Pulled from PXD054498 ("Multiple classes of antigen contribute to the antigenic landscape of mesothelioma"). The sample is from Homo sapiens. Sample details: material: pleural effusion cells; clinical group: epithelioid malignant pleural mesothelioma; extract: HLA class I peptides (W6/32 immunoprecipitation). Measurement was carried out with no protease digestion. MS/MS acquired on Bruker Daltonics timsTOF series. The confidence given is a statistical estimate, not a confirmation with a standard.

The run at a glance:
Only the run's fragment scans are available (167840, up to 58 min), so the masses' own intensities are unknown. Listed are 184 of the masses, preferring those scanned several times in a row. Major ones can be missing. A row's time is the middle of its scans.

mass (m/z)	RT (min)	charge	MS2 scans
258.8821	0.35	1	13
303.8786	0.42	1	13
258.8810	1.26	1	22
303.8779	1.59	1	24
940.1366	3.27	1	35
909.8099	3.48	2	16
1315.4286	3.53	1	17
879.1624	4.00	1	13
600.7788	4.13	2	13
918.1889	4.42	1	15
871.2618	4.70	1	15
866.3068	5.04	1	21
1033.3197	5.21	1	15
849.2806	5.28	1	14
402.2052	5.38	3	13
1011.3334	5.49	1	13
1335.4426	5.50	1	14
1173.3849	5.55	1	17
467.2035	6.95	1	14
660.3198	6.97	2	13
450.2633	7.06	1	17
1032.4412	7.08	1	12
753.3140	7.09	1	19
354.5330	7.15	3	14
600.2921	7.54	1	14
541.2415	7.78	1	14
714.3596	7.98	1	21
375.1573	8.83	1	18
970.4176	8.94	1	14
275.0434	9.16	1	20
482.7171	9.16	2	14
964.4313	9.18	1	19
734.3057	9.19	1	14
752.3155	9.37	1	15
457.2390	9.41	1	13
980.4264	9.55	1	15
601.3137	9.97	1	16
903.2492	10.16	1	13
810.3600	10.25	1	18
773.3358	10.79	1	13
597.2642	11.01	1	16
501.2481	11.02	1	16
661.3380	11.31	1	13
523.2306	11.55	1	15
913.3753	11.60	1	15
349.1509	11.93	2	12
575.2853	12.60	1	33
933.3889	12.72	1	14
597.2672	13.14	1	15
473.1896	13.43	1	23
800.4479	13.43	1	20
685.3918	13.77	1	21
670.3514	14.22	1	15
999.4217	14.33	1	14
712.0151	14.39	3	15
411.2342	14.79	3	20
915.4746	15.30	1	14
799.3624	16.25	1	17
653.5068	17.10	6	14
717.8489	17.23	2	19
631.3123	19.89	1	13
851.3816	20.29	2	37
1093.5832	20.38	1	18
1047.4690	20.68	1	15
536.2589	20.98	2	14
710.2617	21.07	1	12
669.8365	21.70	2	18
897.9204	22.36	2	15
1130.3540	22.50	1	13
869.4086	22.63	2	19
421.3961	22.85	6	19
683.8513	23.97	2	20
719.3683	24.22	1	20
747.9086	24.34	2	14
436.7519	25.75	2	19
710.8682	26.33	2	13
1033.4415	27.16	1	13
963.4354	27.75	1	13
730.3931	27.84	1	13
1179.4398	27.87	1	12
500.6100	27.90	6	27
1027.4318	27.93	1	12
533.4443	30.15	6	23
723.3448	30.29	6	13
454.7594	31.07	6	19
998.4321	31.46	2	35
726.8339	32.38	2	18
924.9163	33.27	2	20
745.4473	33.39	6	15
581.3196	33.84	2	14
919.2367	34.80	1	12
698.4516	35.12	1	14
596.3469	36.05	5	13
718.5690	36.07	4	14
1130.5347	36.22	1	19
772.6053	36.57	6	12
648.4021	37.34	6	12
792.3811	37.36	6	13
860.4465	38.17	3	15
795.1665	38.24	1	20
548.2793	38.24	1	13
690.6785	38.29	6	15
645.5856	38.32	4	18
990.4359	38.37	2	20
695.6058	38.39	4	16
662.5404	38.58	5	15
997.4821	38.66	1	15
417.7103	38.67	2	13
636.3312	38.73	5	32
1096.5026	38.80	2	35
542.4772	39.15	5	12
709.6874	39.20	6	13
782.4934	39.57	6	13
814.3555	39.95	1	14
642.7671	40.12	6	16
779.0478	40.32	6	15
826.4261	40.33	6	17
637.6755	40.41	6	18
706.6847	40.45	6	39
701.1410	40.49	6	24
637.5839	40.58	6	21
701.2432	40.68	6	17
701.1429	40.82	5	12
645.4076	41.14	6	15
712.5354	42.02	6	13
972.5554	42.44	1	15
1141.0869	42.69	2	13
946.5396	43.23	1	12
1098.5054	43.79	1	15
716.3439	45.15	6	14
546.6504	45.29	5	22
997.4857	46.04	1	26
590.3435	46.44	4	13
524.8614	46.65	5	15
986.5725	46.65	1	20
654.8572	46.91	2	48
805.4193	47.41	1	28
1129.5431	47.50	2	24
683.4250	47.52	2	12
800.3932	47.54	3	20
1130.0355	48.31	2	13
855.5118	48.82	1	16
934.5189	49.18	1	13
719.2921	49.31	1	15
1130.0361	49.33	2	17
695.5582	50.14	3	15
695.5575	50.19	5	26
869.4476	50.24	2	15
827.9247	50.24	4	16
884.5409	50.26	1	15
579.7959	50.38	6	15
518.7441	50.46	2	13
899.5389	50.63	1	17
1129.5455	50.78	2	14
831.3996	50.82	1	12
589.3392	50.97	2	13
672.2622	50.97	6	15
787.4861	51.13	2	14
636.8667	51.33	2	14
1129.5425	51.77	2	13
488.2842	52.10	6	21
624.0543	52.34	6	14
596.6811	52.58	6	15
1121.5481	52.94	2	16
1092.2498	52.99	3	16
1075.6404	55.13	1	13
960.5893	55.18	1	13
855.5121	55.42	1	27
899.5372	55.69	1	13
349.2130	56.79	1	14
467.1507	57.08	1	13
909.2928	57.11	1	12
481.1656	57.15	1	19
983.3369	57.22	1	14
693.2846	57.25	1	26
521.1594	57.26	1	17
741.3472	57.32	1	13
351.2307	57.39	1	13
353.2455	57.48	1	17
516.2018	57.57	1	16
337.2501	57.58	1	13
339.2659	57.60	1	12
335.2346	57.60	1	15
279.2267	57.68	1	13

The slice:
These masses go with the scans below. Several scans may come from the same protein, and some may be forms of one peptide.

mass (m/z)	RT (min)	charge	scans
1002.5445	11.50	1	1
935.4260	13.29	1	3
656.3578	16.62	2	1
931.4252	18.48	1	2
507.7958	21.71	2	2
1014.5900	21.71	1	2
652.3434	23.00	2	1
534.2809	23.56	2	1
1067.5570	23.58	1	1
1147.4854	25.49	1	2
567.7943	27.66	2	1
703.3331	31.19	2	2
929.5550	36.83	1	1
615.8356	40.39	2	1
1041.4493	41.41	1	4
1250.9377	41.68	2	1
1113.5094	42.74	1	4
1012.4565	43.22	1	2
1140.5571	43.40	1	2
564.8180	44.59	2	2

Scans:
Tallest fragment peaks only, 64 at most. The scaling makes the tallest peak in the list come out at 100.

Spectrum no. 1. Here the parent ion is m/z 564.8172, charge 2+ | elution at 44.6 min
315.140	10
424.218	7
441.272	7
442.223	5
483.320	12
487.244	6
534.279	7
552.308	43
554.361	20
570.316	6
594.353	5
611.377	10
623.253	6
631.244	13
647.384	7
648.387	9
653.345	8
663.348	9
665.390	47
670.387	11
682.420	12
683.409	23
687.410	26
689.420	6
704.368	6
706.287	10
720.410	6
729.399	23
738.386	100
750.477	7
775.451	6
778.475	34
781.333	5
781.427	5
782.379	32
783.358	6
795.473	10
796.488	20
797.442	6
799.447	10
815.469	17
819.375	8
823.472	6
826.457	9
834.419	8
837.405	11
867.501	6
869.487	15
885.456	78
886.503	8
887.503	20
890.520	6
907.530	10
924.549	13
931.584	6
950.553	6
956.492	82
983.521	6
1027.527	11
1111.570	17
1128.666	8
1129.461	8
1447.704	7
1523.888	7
Peak identities: y5 (687.410), y6 (815.469), y7 (886.503), b4 (442.223), b5 (570.316), b6 (683.409), b7 (796.488), b8 (924.549), y2-H2O (315.140), y5-NH3 (670.387), y7-NH3 (869.487), b4-H2O (424.218), b5-H2O (552.308), b6-H2O (665.390), b7-H2O (778.475), b8-NH3 (907.530), LAQK internal (441.272), QKLL internal (483.320)
Proposed sequence: ELAQKLLQW
Match confidence: very high
Lower-ranked matches: none found
From: Clathrin heavy chain 2 (CLTCL1, P53675)

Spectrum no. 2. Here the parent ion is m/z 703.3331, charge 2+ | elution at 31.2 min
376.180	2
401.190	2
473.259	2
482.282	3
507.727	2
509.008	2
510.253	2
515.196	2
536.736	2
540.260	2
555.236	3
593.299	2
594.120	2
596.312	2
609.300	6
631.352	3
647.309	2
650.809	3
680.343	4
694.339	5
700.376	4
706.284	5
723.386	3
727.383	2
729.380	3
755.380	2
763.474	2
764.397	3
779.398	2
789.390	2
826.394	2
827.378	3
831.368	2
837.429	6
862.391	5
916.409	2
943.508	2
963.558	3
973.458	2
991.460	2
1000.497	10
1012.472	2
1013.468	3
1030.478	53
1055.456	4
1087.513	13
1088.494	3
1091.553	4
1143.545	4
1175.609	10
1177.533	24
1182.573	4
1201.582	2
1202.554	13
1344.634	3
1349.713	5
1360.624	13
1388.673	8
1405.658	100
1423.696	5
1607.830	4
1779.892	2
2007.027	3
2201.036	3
Peak identities: y5 (706.284), y6 (862.391), y8 (1030.478), y9 (1177.533), b3 (376.180), b6 (700.376), b7 (837.429), b8 (1000.497), b9 (1087.513), b10 (1201.582), y7-NH3 (916.409), y8-H2O (1012.472), y8-NH3 (1013.468), parent-H2O^2+ (694.339), parent (1405.658)
Proposed sequence: DIFPARHYSNW
Match confidence: very high
Lower-ranked matches: none found
From: 5'-nucleotidase domain-containing protein 1 (NT5DC1, Q5TFE4)

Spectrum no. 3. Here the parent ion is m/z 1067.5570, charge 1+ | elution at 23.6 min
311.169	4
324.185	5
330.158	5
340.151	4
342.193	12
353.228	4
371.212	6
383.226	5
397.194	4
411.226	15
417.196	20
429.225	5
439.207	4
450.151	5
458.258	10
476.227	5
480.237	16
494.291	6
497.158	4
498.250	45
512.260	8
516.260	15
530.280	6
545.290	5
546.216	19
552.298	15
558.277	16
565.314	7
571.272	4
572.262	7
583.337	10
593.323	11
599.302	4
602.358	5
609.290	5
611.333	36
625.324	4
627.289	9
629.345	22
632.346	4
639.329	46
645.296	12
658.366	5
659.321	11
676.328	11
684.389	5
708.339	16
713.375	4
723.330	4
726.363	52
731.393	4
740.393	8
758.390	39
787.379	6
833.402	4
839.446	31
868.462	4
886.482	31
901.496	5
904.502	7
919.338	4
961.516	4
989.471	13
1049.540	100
Peak identities: y3 (439.207), y4 (552.298), y5 (639.329), y6 (726.363), y7 (839.446), b3 (342.193), b4 (429.225), b5 (516.260), b6 (629.345), b7 (758.390), b8 (886.482), y6-H2O (708.339), b4-H2O (411.226), b5-H2O (498.250), b6-H2O (611.333), b8-H2O (868.462), parent-H2O (1049.540), SLE internal (330.158), SSLE internal (417.196), SLEK internal (458.258)
Proposed sequence: EVISSLEKY
Match confidence: very high
Lower-ranked matches: none found
From: Mediator of RNA polymerase II transcription subunit 26 (MED26, O95402)

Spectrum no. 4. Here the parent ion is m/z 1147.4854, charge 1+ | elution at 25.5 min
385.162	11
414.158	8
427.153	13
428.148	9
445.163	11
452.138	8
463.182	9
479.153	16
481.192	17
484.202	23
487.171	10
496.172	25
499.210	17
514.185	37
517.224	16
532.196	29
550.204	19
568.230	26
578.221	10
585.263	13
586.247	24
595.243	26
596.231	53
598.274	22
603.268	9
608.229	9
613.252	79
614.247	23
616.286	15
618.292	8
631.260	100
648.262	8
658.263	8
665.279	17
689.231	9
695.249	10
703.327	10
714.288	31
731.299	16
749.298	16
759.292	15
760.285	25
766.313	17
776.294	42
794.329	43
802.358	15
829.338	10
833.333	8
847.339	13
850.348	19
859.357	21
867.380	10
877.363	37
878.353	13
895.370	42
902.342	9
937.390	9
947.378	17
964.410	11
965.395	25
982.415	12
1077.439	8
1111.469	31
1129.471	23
Peak identities: y4 (517.224), y5 (616.286), y6 (703.327), b4 (445.163), b5 (532.196), b6 (631.260), b7 (794.329), b8 (895.370), b9 (982.415), y4-H2O (499.210), y5-H2O (598.274), b5-H2O (514.185), b6-H2O (613.252), b6-NH3 (614.247), b8-H2O (877.363), b8-NH3 (878.353), b9-H2O (964.410), a6 (603.268), a8 (867.380), parent-H2O (1129.471)
Proposed sequence: ESNNSVYTSF
Match confidence: very high
Lower-ranked matches: none found
From: 5'-AMP-activated protein kinase subunit gamma-1 (PRKAG1, P54619)

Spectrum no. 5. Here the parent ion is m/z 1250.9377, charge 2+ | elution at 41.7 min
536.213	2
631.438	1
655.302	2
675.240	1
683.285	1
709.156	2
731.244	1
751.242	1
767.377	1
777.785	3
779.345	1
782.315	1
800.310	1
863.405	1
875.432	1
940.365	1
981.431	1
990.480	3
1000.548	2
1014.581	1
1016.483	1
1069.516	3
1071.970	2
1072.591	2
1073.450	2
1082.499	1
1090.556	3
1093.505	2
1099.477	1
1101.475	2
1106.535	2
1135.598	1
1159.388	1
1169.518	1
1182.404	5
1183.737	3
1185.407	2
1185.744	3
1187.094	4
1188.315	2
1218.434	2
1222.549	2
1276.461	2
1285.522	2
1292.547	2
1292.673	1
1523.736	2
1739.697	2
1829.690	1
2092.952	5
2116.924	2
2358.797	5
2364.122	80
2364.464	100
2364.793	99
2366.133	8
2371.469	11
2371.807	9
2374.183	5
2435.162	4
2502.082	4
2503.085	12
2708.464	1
Peak identities: -
Proposed sequence: no confident match

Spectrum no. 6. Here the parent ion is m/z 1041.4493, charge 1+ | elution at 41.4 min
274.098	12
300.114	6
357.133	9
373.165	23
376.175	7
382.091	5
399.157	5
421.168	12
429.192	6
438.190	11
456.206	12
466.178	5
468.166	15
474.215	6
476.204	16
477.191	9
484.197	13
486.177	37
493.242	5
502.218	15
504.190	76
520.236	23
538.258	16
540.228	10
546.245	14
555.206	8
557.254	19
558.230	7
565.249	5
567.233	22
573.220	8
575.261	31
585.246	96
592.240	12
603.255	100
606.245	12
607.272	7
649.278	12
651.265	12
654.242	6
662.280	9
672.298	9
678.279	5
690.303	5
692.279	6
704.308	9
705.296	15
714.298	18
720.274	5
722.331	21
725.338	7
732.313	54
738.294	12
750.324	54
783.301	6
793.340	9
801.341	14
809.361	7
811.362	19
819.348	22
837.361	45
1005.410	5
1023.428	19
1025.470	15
Peak identities: y4 (538.258), y7 (811.362), b5 (504.190), b6 (603.255), b7 (750.324), b8 (837.361), y4-H2O (520.236), y5-H2O (649.278), y7-H2O (793.340), b4-H2O (357.133), b5-H2O (486.177), b6-H2O (585.246), b7-H2O (732.313), b8-H2O (819.348), a6 (575.261), a7 (722.331), a8 (809.361), parent-H2O (1023.428), ESG internal (274.098), SGEV internal (373.165)
Proposed sequence: TESGEVFSW
Match confidence: very high
Lower-ranked matches: none found
From: Probable E3 ubiquitin-protein ligase HERC1 (HERC1, Q15751)

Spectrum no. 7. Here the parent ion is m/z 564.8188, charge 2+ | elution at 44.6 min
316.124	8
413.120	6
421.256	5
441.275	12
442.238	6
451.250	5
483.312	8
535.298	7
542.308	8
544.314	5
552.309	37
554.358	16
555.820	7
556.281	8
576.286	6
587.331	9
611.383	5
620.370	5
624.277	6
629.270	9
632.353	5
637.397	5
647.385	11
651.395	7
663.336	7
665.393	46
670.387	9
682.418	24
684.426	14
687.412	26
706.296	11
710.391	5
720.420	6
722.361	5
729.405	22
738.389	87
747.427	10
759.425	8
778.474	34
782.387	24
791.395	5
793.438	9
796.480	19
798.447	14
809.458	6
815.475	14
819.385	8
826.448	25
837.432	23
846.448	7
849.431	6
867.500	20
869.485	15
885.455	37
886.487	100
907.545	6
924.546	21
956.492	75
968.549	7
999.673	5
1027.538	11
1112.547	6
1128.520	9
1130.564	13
Same precursor as scan 1 and at about the same time. The peaks in common include that scan's b7, b8, y5, y6 and y7.
Peak identities: y5 (687.412), y6 (815.475), y7 (886.487), b4 (442.238), b7 (796.480), b8 (924.546), y2-NH3 (316.124), y4-NH3 (542.308), y5-NH3 (670.387), y6-NH3 (798.447), y7-NH3 (869.485), b5-H2O (552.309), b6-H2O (665.393), b7-H2O (778.474), b8-NH3 (907.545), parent-H2O^2+ (555.820), LAQK internal (441.275)
Proposed sequence: ELAQKLLQW
Match confidence: very high
Lower-ranked matches: none found
From: Clathrin heavy chain 2 (CLTCL1, P53675)

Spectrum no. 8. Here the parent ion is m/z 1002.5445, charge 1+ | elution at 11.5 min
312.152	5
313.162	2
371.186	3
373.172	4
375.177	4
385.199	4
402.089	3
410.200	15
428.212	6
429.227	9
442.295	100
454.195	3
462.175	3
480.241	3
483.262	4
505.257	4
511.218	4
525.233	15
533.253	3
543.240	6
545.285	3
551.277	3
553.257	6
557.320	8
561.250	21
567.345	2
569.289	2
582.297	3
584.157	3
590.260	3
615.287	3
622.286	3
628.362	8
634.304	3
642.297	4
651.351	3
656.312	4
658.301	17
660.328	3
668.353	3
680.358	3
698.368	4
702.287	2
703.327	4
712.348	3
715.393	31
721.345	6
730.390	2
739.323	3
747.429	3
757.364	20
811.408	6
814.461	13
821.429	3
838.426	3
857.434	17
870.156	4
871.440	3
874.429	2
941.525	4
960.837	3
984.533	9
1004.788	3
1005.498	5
Peak identities: y4 (442.295), y5 (557.320), y6 (628.362), y7 (715.393), y8 (814.461), b4 (375.177), b6 (561.250), b7 (658.301), b8 (757.364), y7-NH3 (698.368), b5-H2O (428.212), b6-H2O (543.240), b9-H2O (838.426), a6 (533.253), parent-H2O (984.533), DPV internal (312.152), VSAD internal (373.172)
Proposed sequence: STVSADPVVK
Match confidence: very high
Lower-ranked matches: none found
From: WASH complex subunit 4 (WASHC4, Q2M389)

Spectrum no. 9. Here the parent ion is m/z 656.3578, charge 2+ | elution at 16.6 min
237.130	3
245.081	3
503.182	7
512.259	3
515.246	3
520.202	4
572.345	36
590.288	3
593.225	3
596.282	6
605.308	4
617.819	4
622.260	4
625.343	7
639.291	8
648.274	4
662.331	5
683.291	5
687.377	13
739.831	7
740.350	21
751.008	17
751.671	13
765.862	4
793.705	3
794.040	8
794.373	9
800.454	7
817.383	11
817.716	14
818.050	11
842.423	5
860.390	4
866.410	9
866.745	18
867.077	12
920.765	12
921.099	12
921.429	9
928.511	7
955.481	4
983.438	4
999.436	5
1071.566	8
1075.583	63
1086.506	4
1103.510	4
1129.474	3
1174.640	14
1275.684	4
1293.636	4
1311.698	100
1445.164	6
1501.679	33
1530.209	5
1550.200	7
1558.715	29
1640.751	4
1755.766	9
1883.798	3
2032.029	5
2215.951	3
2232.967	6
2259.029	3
Peak identities: y5 (572.345), y6 (687.377), y7 (800.454), y8 (928.511), y9 (1075.583), y10 (1174.640), b2 (237.130), b4 (512.259), b5 (625.343), b6 (740.350), parent (1311.698)
Proposed sequence: HVFQIDPATKR
Match confidence: very high
Lower-ranked matches: none found
From: Homer protein homolog 3 (HOMER3, Q9NSC5)

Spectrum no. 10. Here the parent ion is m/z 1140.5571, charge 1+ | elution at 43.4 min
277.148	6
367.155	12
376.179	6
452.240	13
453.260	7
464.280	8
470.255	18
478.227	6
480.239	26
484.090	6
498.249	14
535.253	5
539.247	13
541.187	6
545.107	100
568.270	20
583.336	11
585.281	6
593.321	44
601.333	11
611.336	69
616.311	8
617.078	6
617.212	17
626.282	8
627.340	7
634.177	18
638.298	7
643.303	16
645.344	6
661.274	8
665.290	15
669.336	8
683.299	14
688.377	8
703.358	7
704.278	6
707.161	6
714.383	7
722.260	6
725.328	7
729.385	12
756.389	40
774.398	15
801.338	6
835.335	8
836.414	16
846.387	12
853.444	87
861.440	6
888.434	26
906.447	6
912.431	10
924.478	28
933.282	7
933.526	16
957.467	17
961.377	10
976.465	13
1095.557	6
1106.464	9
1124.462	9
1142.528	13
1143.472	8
Peak identities: y3 (367.155), y5 (643.303), y6 (756.389), y7 (853.444), y8 (924.478), b5 (498.249), b6 (611.336), b7 (774.398), b8 (888.434), y5-NH3 (626.282), y7-NH3 (836.414), b5-H2O (480.239), b6-H2O (593.321), b9-H2O (957.467), a5 (470.255), a6 (583.336), IY internal (277.148), IYNS internal (478.227), PLIYN internal (601.333)
Proposed sequence: ESAPLIYNSF
Match confidence: very high
Lower-ranked matches: none found
From: 5'-nucleotidase domain-containing protein 1 (NT5DC1, Q5TFE4)

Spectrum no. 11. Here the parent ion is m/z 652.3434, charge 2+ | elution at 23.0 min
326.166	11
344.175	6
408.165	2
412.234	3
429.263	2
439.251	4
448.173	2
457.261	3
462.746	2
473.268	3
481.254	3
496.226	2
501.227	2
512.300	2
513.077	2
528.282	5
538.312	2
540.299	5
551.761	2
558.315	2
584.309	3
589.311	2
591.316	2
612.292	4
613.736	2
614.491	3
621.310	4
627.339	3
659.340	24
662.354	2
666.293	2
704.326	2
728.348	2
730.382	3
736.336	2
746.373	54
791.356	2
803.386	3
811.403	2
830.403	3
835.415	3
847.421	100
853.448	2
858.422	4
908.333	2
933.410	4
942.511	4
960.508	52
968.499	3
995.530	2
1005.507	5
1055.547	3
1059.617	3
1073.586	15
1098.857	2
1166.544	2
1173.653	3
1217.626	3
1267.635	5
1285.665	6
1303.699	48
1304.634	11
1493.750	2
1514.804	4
Peak identities: y6 (659.340), y7 (746.373), y8 (847.421), y9 (960.508), y10 (1073.586), b3 (344.175), b4 (457.261), b5 (558.315), y5-H2O (584.309), y8-NH3 (830.403), b3-H2O (326.166), b4-H2O (439.251), b5-H2O (540.299), b6-H2O (627.339), a4 (429.263)
Proposed sequence: ETILTSGENLAR
Match confidence: very high
Lower-ranked matches: none found
From: Glutathione S-transferase LANCL1 (LANCL1, O43813)

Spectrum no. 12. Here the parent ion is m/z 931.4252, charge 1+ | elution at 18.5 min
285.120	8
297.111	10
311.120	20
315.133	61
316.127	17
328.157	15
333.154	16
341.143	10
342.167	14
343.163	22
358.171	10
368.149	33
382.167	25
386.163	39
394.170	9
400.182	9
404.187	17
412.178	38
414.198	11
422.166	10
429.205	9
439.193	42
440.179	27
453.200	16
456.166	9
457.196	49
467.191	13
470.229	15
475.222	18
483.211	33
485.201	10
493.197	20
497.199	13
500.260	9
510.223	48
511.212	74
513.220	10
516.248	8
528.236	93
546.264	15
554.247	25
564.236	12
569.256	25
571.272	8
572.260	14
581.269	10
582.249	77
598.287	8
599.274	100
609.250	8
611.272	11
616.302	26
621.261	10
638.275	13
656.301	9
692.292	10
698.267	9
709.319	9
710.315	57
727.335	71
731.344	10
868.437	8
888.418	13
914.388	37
Peak identities: y2 (333.154), y3 (404.187), y4 (475.222), y5 (546.264), y7 (731.344), b3 (315.133), b4 (386.163), b5 (457.196), b6 (528.236), b7 (599.274), b8 (727.335), b4-H2O (368.149), b5-H2O (439.193), b5-NH3 (440.179), b6-H2O (510.223), b6-NH3 (511.212), b7-H2O (581.269), b7-NH3 (582.249), b8-H2O (709.319), b8-NH3 (710.315), a4 (358.171), a5 (429.205), a7 (571.272), parent-NH3 (914.388), ANAA internal (328.157)
Proposed sequence: EANAAAAQW
Match confidence: very high
Lower-ranked matches: none found
From: Homer protein homolog 3 (HOMER3, Q9NSC5)

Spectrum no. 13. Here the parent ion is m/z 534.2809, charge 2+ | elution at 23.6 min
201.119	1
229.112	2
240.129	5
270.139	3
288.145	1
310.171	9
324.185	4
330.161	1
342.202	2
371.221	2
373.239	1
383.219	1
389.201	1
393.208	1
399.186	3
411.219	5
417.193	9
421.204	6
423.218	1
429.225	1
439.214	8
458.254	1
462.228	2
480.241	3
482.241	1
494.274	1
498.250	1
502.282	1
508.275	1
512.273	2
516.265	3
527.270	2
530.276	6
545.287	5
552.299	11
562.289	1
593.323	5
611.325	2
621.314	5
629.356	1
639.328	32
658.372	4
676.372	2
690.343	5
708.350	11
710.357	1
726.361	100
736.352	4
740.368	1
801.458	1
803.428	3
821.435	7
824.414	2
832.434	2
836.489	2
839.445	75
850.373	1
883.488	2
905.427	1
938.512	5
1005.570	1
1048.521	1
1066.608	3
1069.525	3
Same neutral mass as scan 3, in a different charge state and at about the same time. Shared peaks include scan 3's b4, b5, b6, y3, y4, y5, y6 and y7.
Peak identities: y2 (310.171), y3 (439.214), y4 (552.299), y5 (639.328), y6 (726.361), y7 (839.445), y8 (938.512), b2 (229.112), b3 (342.202), b4 (429.225), b5 (516.265), b6 (629.356), y3-H2O (421.204), y5-H2O (621.314), y6-H2O (708.350), y7-H2O (821.435), b3-H2O (324.185), b4-H2O (411.219), b5-H2O (498.250), b6-H2O (611.325), b7-H2O (740.368), a2 (201.119), SLE internal (330.161), LEK internal (371.221), SSLE internal (417.193), SLEK internal (458.254)
Proposed sequence: EVISSLEKY
Match confidence: very high
Lower-ranked matches: none found
From: Mediator of RNA polymerase II transcription subunit 26 (MED26, O95402)

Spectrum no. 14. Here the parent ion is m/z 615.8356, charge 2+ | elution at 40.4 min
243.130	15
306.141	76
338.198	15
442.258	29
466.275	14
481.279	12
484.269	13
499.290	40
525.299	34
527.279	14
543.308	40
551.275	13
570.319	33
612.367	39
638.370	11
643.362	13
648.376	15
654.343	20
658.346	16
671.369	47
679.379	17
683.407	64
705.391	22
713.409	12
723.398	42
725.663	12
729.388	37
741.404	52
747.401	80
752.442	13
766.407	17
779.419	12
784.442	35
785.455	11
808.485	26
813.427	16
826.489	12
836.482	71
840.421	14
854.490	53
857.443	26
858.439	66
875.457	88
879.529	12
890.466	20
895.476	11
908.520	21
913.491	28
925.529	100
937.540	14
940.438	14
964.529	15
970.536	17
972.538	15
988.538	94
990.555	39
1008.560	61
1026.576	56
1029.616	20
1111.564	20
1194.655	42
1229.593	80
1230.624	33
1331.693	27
Peak identities: y2 (306.141), y6 (747.401), y7 (875.457), y8 (988.538), b2 (243.130), b4 (484.269), b5 (612.367), b6 (741.404), b7 (854.490), b8 (925.529), b9 (1026.576), y6-H2O (729.388), y7-H2O (857.443), y7-NH3 (858.439), y8-H2O (970.536), b6-H2O (723.398), b7-H2O (836.482), b9-H2O (1008.560), a6 (713.409), a7 (826.489), KELA internal (442.258), LQKE internal (499.290)
Proposed sequence: ELLQKELATW
Match confidence: very high
Lower-ranked matches: none found
From: Protein S100-A3 (S100A3, P33764)

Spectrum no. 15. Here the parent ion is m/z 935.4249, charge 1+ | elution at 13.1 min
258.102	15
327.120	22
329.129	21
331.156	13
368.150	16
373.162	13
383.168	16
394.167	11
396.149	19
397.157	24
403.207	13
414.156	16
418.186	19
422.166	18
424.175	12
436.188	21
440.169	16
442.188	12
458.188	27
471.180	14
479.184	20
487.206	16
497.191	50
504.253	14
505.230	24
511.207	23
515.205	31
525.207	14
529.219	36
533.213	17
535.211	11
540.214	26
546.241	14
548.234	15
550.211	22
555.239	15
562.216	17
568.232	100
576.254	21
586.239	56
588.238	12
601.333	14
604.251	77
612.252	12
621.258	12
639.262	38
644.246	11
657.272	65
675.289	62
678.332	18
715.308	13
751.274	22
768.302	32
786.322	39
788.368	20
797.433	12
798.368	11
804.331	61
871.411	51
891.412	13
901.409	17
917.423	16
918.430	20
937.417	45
Peak identities: y4 (403.207), y5 (504.253), y7 (678.332), b2 (258.102), b5 (533.213), b6 (604.251), b7 (675.289), b8 (804.331), y8-H2O (788.368), b4-H2O (414.156), b5-H2O (515.205), b6-H2O (586.239), b7-H2O (657.272), b8-H2O (786.322), a6 (576.254), parent-H2O (917.423), parent-NH3 (918.430), STAA internal (331.156), TAAE internal (373.162)
Proposed sequence: EQSSTAAEL
Match confidence: very high
Lower-ranked matches: none found
From: MAGUK p55 subfamily member 2 (MPP2, Q14168)

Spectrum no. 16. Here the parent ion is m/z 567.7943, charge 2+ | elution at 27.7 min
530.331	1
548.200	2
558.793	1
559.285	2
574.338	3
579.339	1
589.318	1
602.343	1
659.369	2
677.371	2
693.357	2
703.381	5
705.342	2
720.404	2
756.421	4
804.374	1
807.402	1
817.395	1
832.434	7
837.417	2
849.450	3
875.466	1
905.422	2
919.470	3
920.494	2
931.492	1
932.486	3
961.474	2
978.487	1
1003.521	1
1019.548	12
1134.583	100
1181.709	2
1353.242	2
Peak identities: y5 (720.404), y6 (849.450), y8 (1019.548), b7 (804.374), y4-NH3 (574.338), y5-NH3 (703.381), y6-NH3 (832.434), y7-NH3 (931.492), parent-H2O^2+ (558.793), parent-NH3^2+ (559.285), parent (1134.583)
Proposed sequence: DAVEEFLRR
Match confidence: very high
Lower-ranked matches: none found
From: Cytokine-like nuclear factor N-PAC (GLYR1, Q49A26)

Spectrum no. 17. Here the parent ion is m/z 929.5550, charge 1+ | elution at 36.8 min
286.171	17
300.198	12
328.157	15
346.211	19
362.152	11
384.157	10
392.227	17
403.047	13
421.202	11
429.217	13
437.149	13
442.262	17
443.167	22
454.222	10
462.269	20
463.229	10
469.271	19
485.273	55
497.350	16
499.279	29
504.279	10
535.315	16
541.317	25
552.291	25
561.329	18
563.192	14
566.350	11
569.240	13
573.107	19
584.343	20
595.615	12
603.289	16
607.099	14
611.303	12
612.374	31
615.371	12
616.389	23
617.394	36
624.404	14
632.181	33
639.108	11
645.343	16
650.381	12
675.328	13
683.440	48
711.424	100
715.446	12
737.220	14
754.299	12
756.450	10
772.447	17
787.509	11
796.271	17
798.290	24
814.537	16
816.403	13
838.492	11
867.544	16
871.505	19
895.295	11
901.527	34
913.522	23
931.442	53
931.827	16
Peak identities: y6 (616.389), y7 (715.446), y8 (814.537), b4 (442.262), b5 (499.279), b6 (612.374), b7 (711.424), a3 (286.171), a7 (683.440)
Proposed sequence: DVVKGIVSL
Match confidence: high
Lower-ranked matches: none found
From: 5'-AMP-activated protein kinase subunit gamma-1 (PRKAG1, P54619)

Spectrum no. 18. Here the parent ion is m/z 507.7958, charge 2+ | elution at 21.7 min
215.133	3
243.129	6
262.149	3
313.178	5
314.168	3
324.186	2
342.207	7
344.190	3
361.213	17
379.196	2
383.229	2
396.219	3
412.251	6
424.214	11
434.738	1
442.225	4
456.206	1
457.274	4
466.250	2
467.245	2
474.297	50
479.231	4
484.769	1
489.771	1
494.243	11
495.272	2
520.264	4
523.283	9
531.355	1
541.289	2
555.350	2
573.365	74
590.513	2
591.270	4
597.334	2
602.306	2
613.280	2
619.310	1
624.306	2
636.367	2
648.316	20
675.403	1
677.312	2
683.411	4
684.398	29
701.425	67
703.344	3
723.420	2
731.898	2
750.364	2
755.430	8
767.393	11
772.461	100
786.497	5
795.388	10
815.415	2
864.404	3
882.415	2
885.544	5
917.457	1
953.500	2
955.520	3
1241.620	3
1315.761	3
Peak identities: y2 (262.149), y3 (361.213), y4 (474.297), y5 (573.365), y6 (701.425), y7 (772.461), y8 (885.544), b2 (243.129), b3 (314.168), b4 (442.225), b5 (541.289), y3-NH3 (344.190), y4-NH3 (457.274), y5-H2O (555.350), y6-H2O (683.411), y6-NH3 (684.398), y6-H2O^2+ (342.207), y7-NH3 (755.430), b4-H2O (424.214), b5-H2O (523.283), b6-H2O (636.367), a2 (215.133), LAQ internal (313.178), LAQV internal (412.251)
Proposed sequence: ELAQVIVSR
Match confidence: very high
Lower-ranked matches: none found
From: Cytokine-like nuclear factor N-PAC (GLYR1, Q49A26)

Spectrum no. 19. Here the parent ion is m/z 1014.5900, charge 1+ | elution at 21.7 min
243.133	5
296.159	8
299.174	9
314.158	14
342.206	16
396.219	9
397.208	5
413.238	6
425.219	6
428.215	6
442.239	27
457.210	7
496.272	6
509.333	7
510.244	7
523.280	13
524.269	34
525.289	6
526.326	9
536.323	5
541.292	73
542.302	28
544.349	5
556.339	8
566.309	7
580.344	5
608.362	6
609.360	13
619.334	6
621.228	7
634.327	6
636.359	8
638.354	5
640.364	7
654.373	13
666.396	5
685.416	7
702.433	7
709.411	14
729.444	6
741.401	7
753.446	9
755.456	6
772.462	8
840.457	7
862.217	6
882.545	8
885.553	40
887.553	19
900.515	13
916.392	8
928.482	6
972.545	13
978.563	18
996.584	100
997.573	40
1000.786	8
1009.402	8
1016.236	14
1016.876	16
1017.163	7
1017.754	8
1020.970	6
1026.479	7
The same neutral mass as scan 18, in a different charge state and at about the same time. The peaks in common include scan 18's b2, b5, y7 and y8.
Peak identities: y7 (772.462), y8 (885.553), b2 (243.133), b3 (314.158), b4 (442.239), b5 (541.292), b6 (654.373), b7 (753.446), b8 (840.457), y5-NH3 (556.339), y7-NH3 (755.456), b5-H2O (523.280), b5-NH3 (524.269), b6-H2O (636.359), parent-H2O (996.584), parent-NH3 (997.573), AQV internal (299.174), b5 isotope (542.302)
Proposed sequence: ELAQVIVSR
Match confidence: very high
Lower-ranked matches: none found
From: Cytokine-like nuclear factor N-PAC (GLYR1, Q49A26)

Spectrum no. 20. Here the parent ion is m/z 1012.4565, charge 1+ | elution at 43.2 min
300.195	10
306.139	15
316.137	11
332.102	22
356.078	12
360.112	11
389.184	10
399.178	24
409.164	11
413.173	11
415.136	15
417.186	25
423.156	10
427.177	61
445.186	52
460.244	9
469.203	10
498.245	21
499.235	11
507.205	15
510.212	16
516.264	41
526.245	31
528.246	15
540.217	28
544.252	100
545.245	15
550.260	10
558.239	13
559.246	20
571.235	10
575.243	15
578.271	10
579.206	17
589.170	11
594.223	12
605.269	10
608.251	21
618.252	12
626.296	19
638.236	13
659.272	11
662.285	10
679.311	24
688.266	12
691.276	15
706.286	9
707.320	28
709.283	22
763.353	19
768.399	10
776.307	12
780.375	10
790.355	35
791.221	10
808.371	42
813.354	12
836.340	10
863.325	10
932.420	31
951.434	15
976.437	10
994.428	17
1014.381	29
Peak identities: y2 (306.139), y3 (469.203), y6 (768.399), b3 (332.102), b4 (445.186), b5 (544.252), b6 (707.320), b7 (808.371), y4-H2O (550.260), b4-H2O (427.177), b5-H2O (526.245), b7-H2O (790.355), a4 (417.186), a5 (516.264), a6 (679.311), a7 (780.375), parent-H2O (994.428)
Proposed sequence: EDSLVYTW
Match confidence: high
Lower-ranked matches: none found
From: 5'-nucleotidase domain-containing protein 1 (NT5DC1, Q5TFE4)

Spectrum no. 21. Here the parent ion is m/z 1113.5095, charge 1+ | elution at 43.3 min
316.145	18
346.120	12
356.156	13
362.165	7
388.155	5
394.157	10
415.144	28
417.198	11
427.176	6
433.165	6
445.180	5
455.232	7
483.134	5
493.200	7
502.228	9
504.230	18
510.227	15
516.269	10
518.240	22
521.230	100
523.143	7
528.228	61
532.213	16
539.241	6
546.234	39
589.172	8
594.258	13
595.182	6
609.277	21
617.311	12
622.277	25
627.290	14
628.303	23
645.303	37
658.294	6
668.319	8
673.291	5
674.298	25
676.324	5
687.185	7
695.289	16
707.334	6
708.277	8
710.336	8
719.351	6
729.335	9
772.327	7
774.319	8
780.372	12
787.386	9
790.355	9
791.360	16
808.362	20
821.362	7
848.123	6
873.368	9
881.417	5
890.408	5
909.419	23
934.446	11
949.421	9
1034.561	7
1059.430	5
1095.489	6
Relative to scan 20, this peptide measures about 101.05 Da heavier. Shifted by that mass: that scan's b4 to 546.234 (b5 here), b5 to 645.303 (b6 here), b6 to 808.362 (b7 here), b7 to 909.419 (b8 here).
Peak identities: b3 (346.120), b5 (546.234), b6 (645.303), b7 (808.362), b8 (909.419), b4-H2O (415.144), b5-H2O (528.228), b6-H2O (627.290), b7-H2O (790.355), a5 (518.240), a6 (617.311), a7 (780.372), a8 (881.417), parent-H2O (1095.489), DSL internal (316.145)
Proposed sequence: TEDSLVYTW
Match confidence: very high
Lower-ranked matches: none found
From: 5'-nucleotidase domain-containing protein 1 (NT5DC1, Q5TFE4)

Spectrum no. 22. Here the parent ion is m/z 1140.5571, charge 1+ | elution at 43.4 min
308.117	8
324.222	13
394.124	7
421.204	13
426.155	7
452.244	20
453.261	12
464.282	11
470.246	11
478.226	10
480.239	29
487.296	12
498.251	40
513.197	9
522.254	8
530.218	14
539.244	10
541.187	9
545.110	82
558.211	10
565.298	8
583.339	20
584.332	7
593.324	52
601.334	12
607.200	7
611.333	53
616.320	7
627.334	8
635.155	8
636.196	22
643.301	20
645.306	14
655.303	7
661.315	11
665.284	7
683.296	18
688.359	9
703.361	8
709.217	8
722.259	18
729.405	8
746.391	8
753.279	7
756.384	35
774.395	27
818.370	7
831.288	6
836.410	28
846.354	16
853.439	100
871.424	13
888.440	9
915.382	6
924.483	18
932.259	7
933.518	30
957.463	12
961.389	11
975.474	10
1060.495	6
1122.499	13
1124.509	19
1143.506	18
Same precursor as scan 10 and at about the same time. Shared peaks include scan 10's b5, b6, b7, b8, y5, y6, y7 and y8.
Peak identities: y4 (530.218), y5 (643.301), y6 (756.384), y7 (853.439), y8 (924.483), b5 (498.251), b6 (611.333), b7 (774.395), b8 (888.440), b9 (975.474), y7-NH3 (836.410), b5-H2O (480.239), b6-H2O (593.324), b9-H2O (957.463), a6 (583.339), a7 (746.391), PLI internal (324.222), IYNS internal (478.226), PLIYN internal (601.334), PLIYNS internal (688.359)
Proposed sequence: ESAPLIYNSF
Match confidence: very high
Lower-ranked matches: none found
From: 5'-nucleotidase domain-containing protein 1 (NT5DC1, Q5TFE4)

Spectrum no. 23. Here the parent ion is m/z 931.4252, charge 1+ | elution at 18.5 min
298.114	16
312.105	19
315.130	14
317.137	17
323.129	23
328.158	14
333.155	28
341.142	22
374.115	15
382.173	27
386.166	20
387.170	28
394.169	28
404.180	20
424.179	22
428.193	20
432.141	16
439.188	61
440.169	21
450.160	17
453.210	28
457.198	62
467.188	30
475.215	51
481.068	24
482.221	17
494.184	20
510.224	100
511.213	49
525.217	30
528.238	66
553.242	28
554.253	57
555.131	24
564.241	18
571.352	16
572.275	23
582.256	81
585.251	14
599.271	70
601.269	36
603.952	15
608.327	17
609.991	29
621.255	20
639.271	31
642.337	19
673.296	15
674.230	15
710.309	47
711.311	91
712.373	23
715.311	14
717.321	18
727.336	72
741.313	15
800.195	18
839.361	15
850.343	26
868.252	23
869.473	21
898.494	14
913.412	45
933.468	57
Same precursor as scan 12 and at about the same time. The peaks in common include that scan's b4, b5, b6, b7, b8, y2, y3 and y4.
Peak identities: y2 (333.155), y3 (404.180), y4 (475.215), b3 (315.130), b4 (386.166), b5 (457.198), b6 (528.238), b7 (599.271), b8 (727.336), b5-H2O (439.188), b5-NH3 (440.169), b6-H2O (510.224), b6-NH3 (511.213), b7-NH3 (582.256), b8-NH3 (710.309), parent-H2O (913.412), ANAA internal (328.158)
Proposed sequence: EANAAAAQW
Match confidence: very high
Lower-ranked matches: none found
From: Homer protein homolog 3 (HOMER3, Q9NSC5)

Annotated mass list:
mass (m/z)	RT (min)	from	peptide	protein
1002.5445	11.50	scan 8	STVSADPVVK	WASHC4
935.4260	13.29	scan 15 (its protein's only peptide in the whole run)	EQSSTAAEL	MPP2 (rests on one peptide)
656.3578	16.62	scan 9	HVFQIDPATKR	HOMER3
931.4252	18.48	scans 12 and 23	EANAAAAQW	HOMER3
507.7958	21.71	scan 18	ELAQVIVSR	GLYR1
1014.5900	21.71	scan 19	ELAQVIVSR	GLYR1
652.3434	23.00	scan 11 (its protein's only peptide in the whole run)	ETILTSGENLAR	LANCL1 (rests on one peptide)
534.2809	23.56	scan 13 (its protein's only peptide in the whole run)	EVISSLEKY	MED26 (rests on one peptide)
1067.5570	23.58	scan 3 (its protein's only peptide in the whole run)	EVISSLEKY	MED26 (rests on one peptide)
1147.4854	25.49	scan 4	ESNNSVYTSF	PRKAG1
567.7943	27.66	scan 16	DAVEEFLRR	GLYR1
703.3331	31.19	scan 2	DIFPARHYSNW	NT5DC1
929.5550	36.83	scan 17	DVVKGIVSL	PRKAG1
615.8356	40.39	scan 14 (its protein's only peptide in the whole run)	ELLQKELATW	S100A3 (rests on one peptide)
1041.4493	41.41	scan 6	TESGEVFSW	HERC1
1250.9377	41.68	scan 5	unknown	-
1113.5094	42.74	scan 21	TEDSLVYTW	NT5DC1
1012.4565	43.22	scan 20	EDSLVYTW	NT5DC1
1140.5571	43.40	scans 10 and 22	ESAPLIYNSF	NT5DC1
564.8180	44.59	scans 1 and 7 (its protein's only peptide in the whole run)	ELAQKLLQW	CLTCL1 (rests on one peptide)

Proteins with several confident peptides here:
- Scans 2, 10, 20, 21 and 22: 4 peptides of 5'-nucleotidase domain-containing protein 1 (NT5DC1, Q5TFE4). These scans cover residues 28-37, 318-328 and 389-397 of its 455 residues.
- Scans 4 and 17: 2 peptides of 5'-AMP-activated protein kinase subunit gamma-1 (PRKAG1, P54619). These scans cover residues 23-32 and 307-315 of its 331 residues.
- Scans 9, 12 and 23: 2 peptides of Homer protein homolog 3 (HOMER3, Q9NSC5). These scans cover residues 15-25 and 205-213 of its 361 residues.
- Scans 16, 18 and 19: 2 peptides of Cytokine-like nuclear factor N-PAC (GLYR1, Q49A26). These scans cover residues 84-92 and 370-378 of its 553 residues.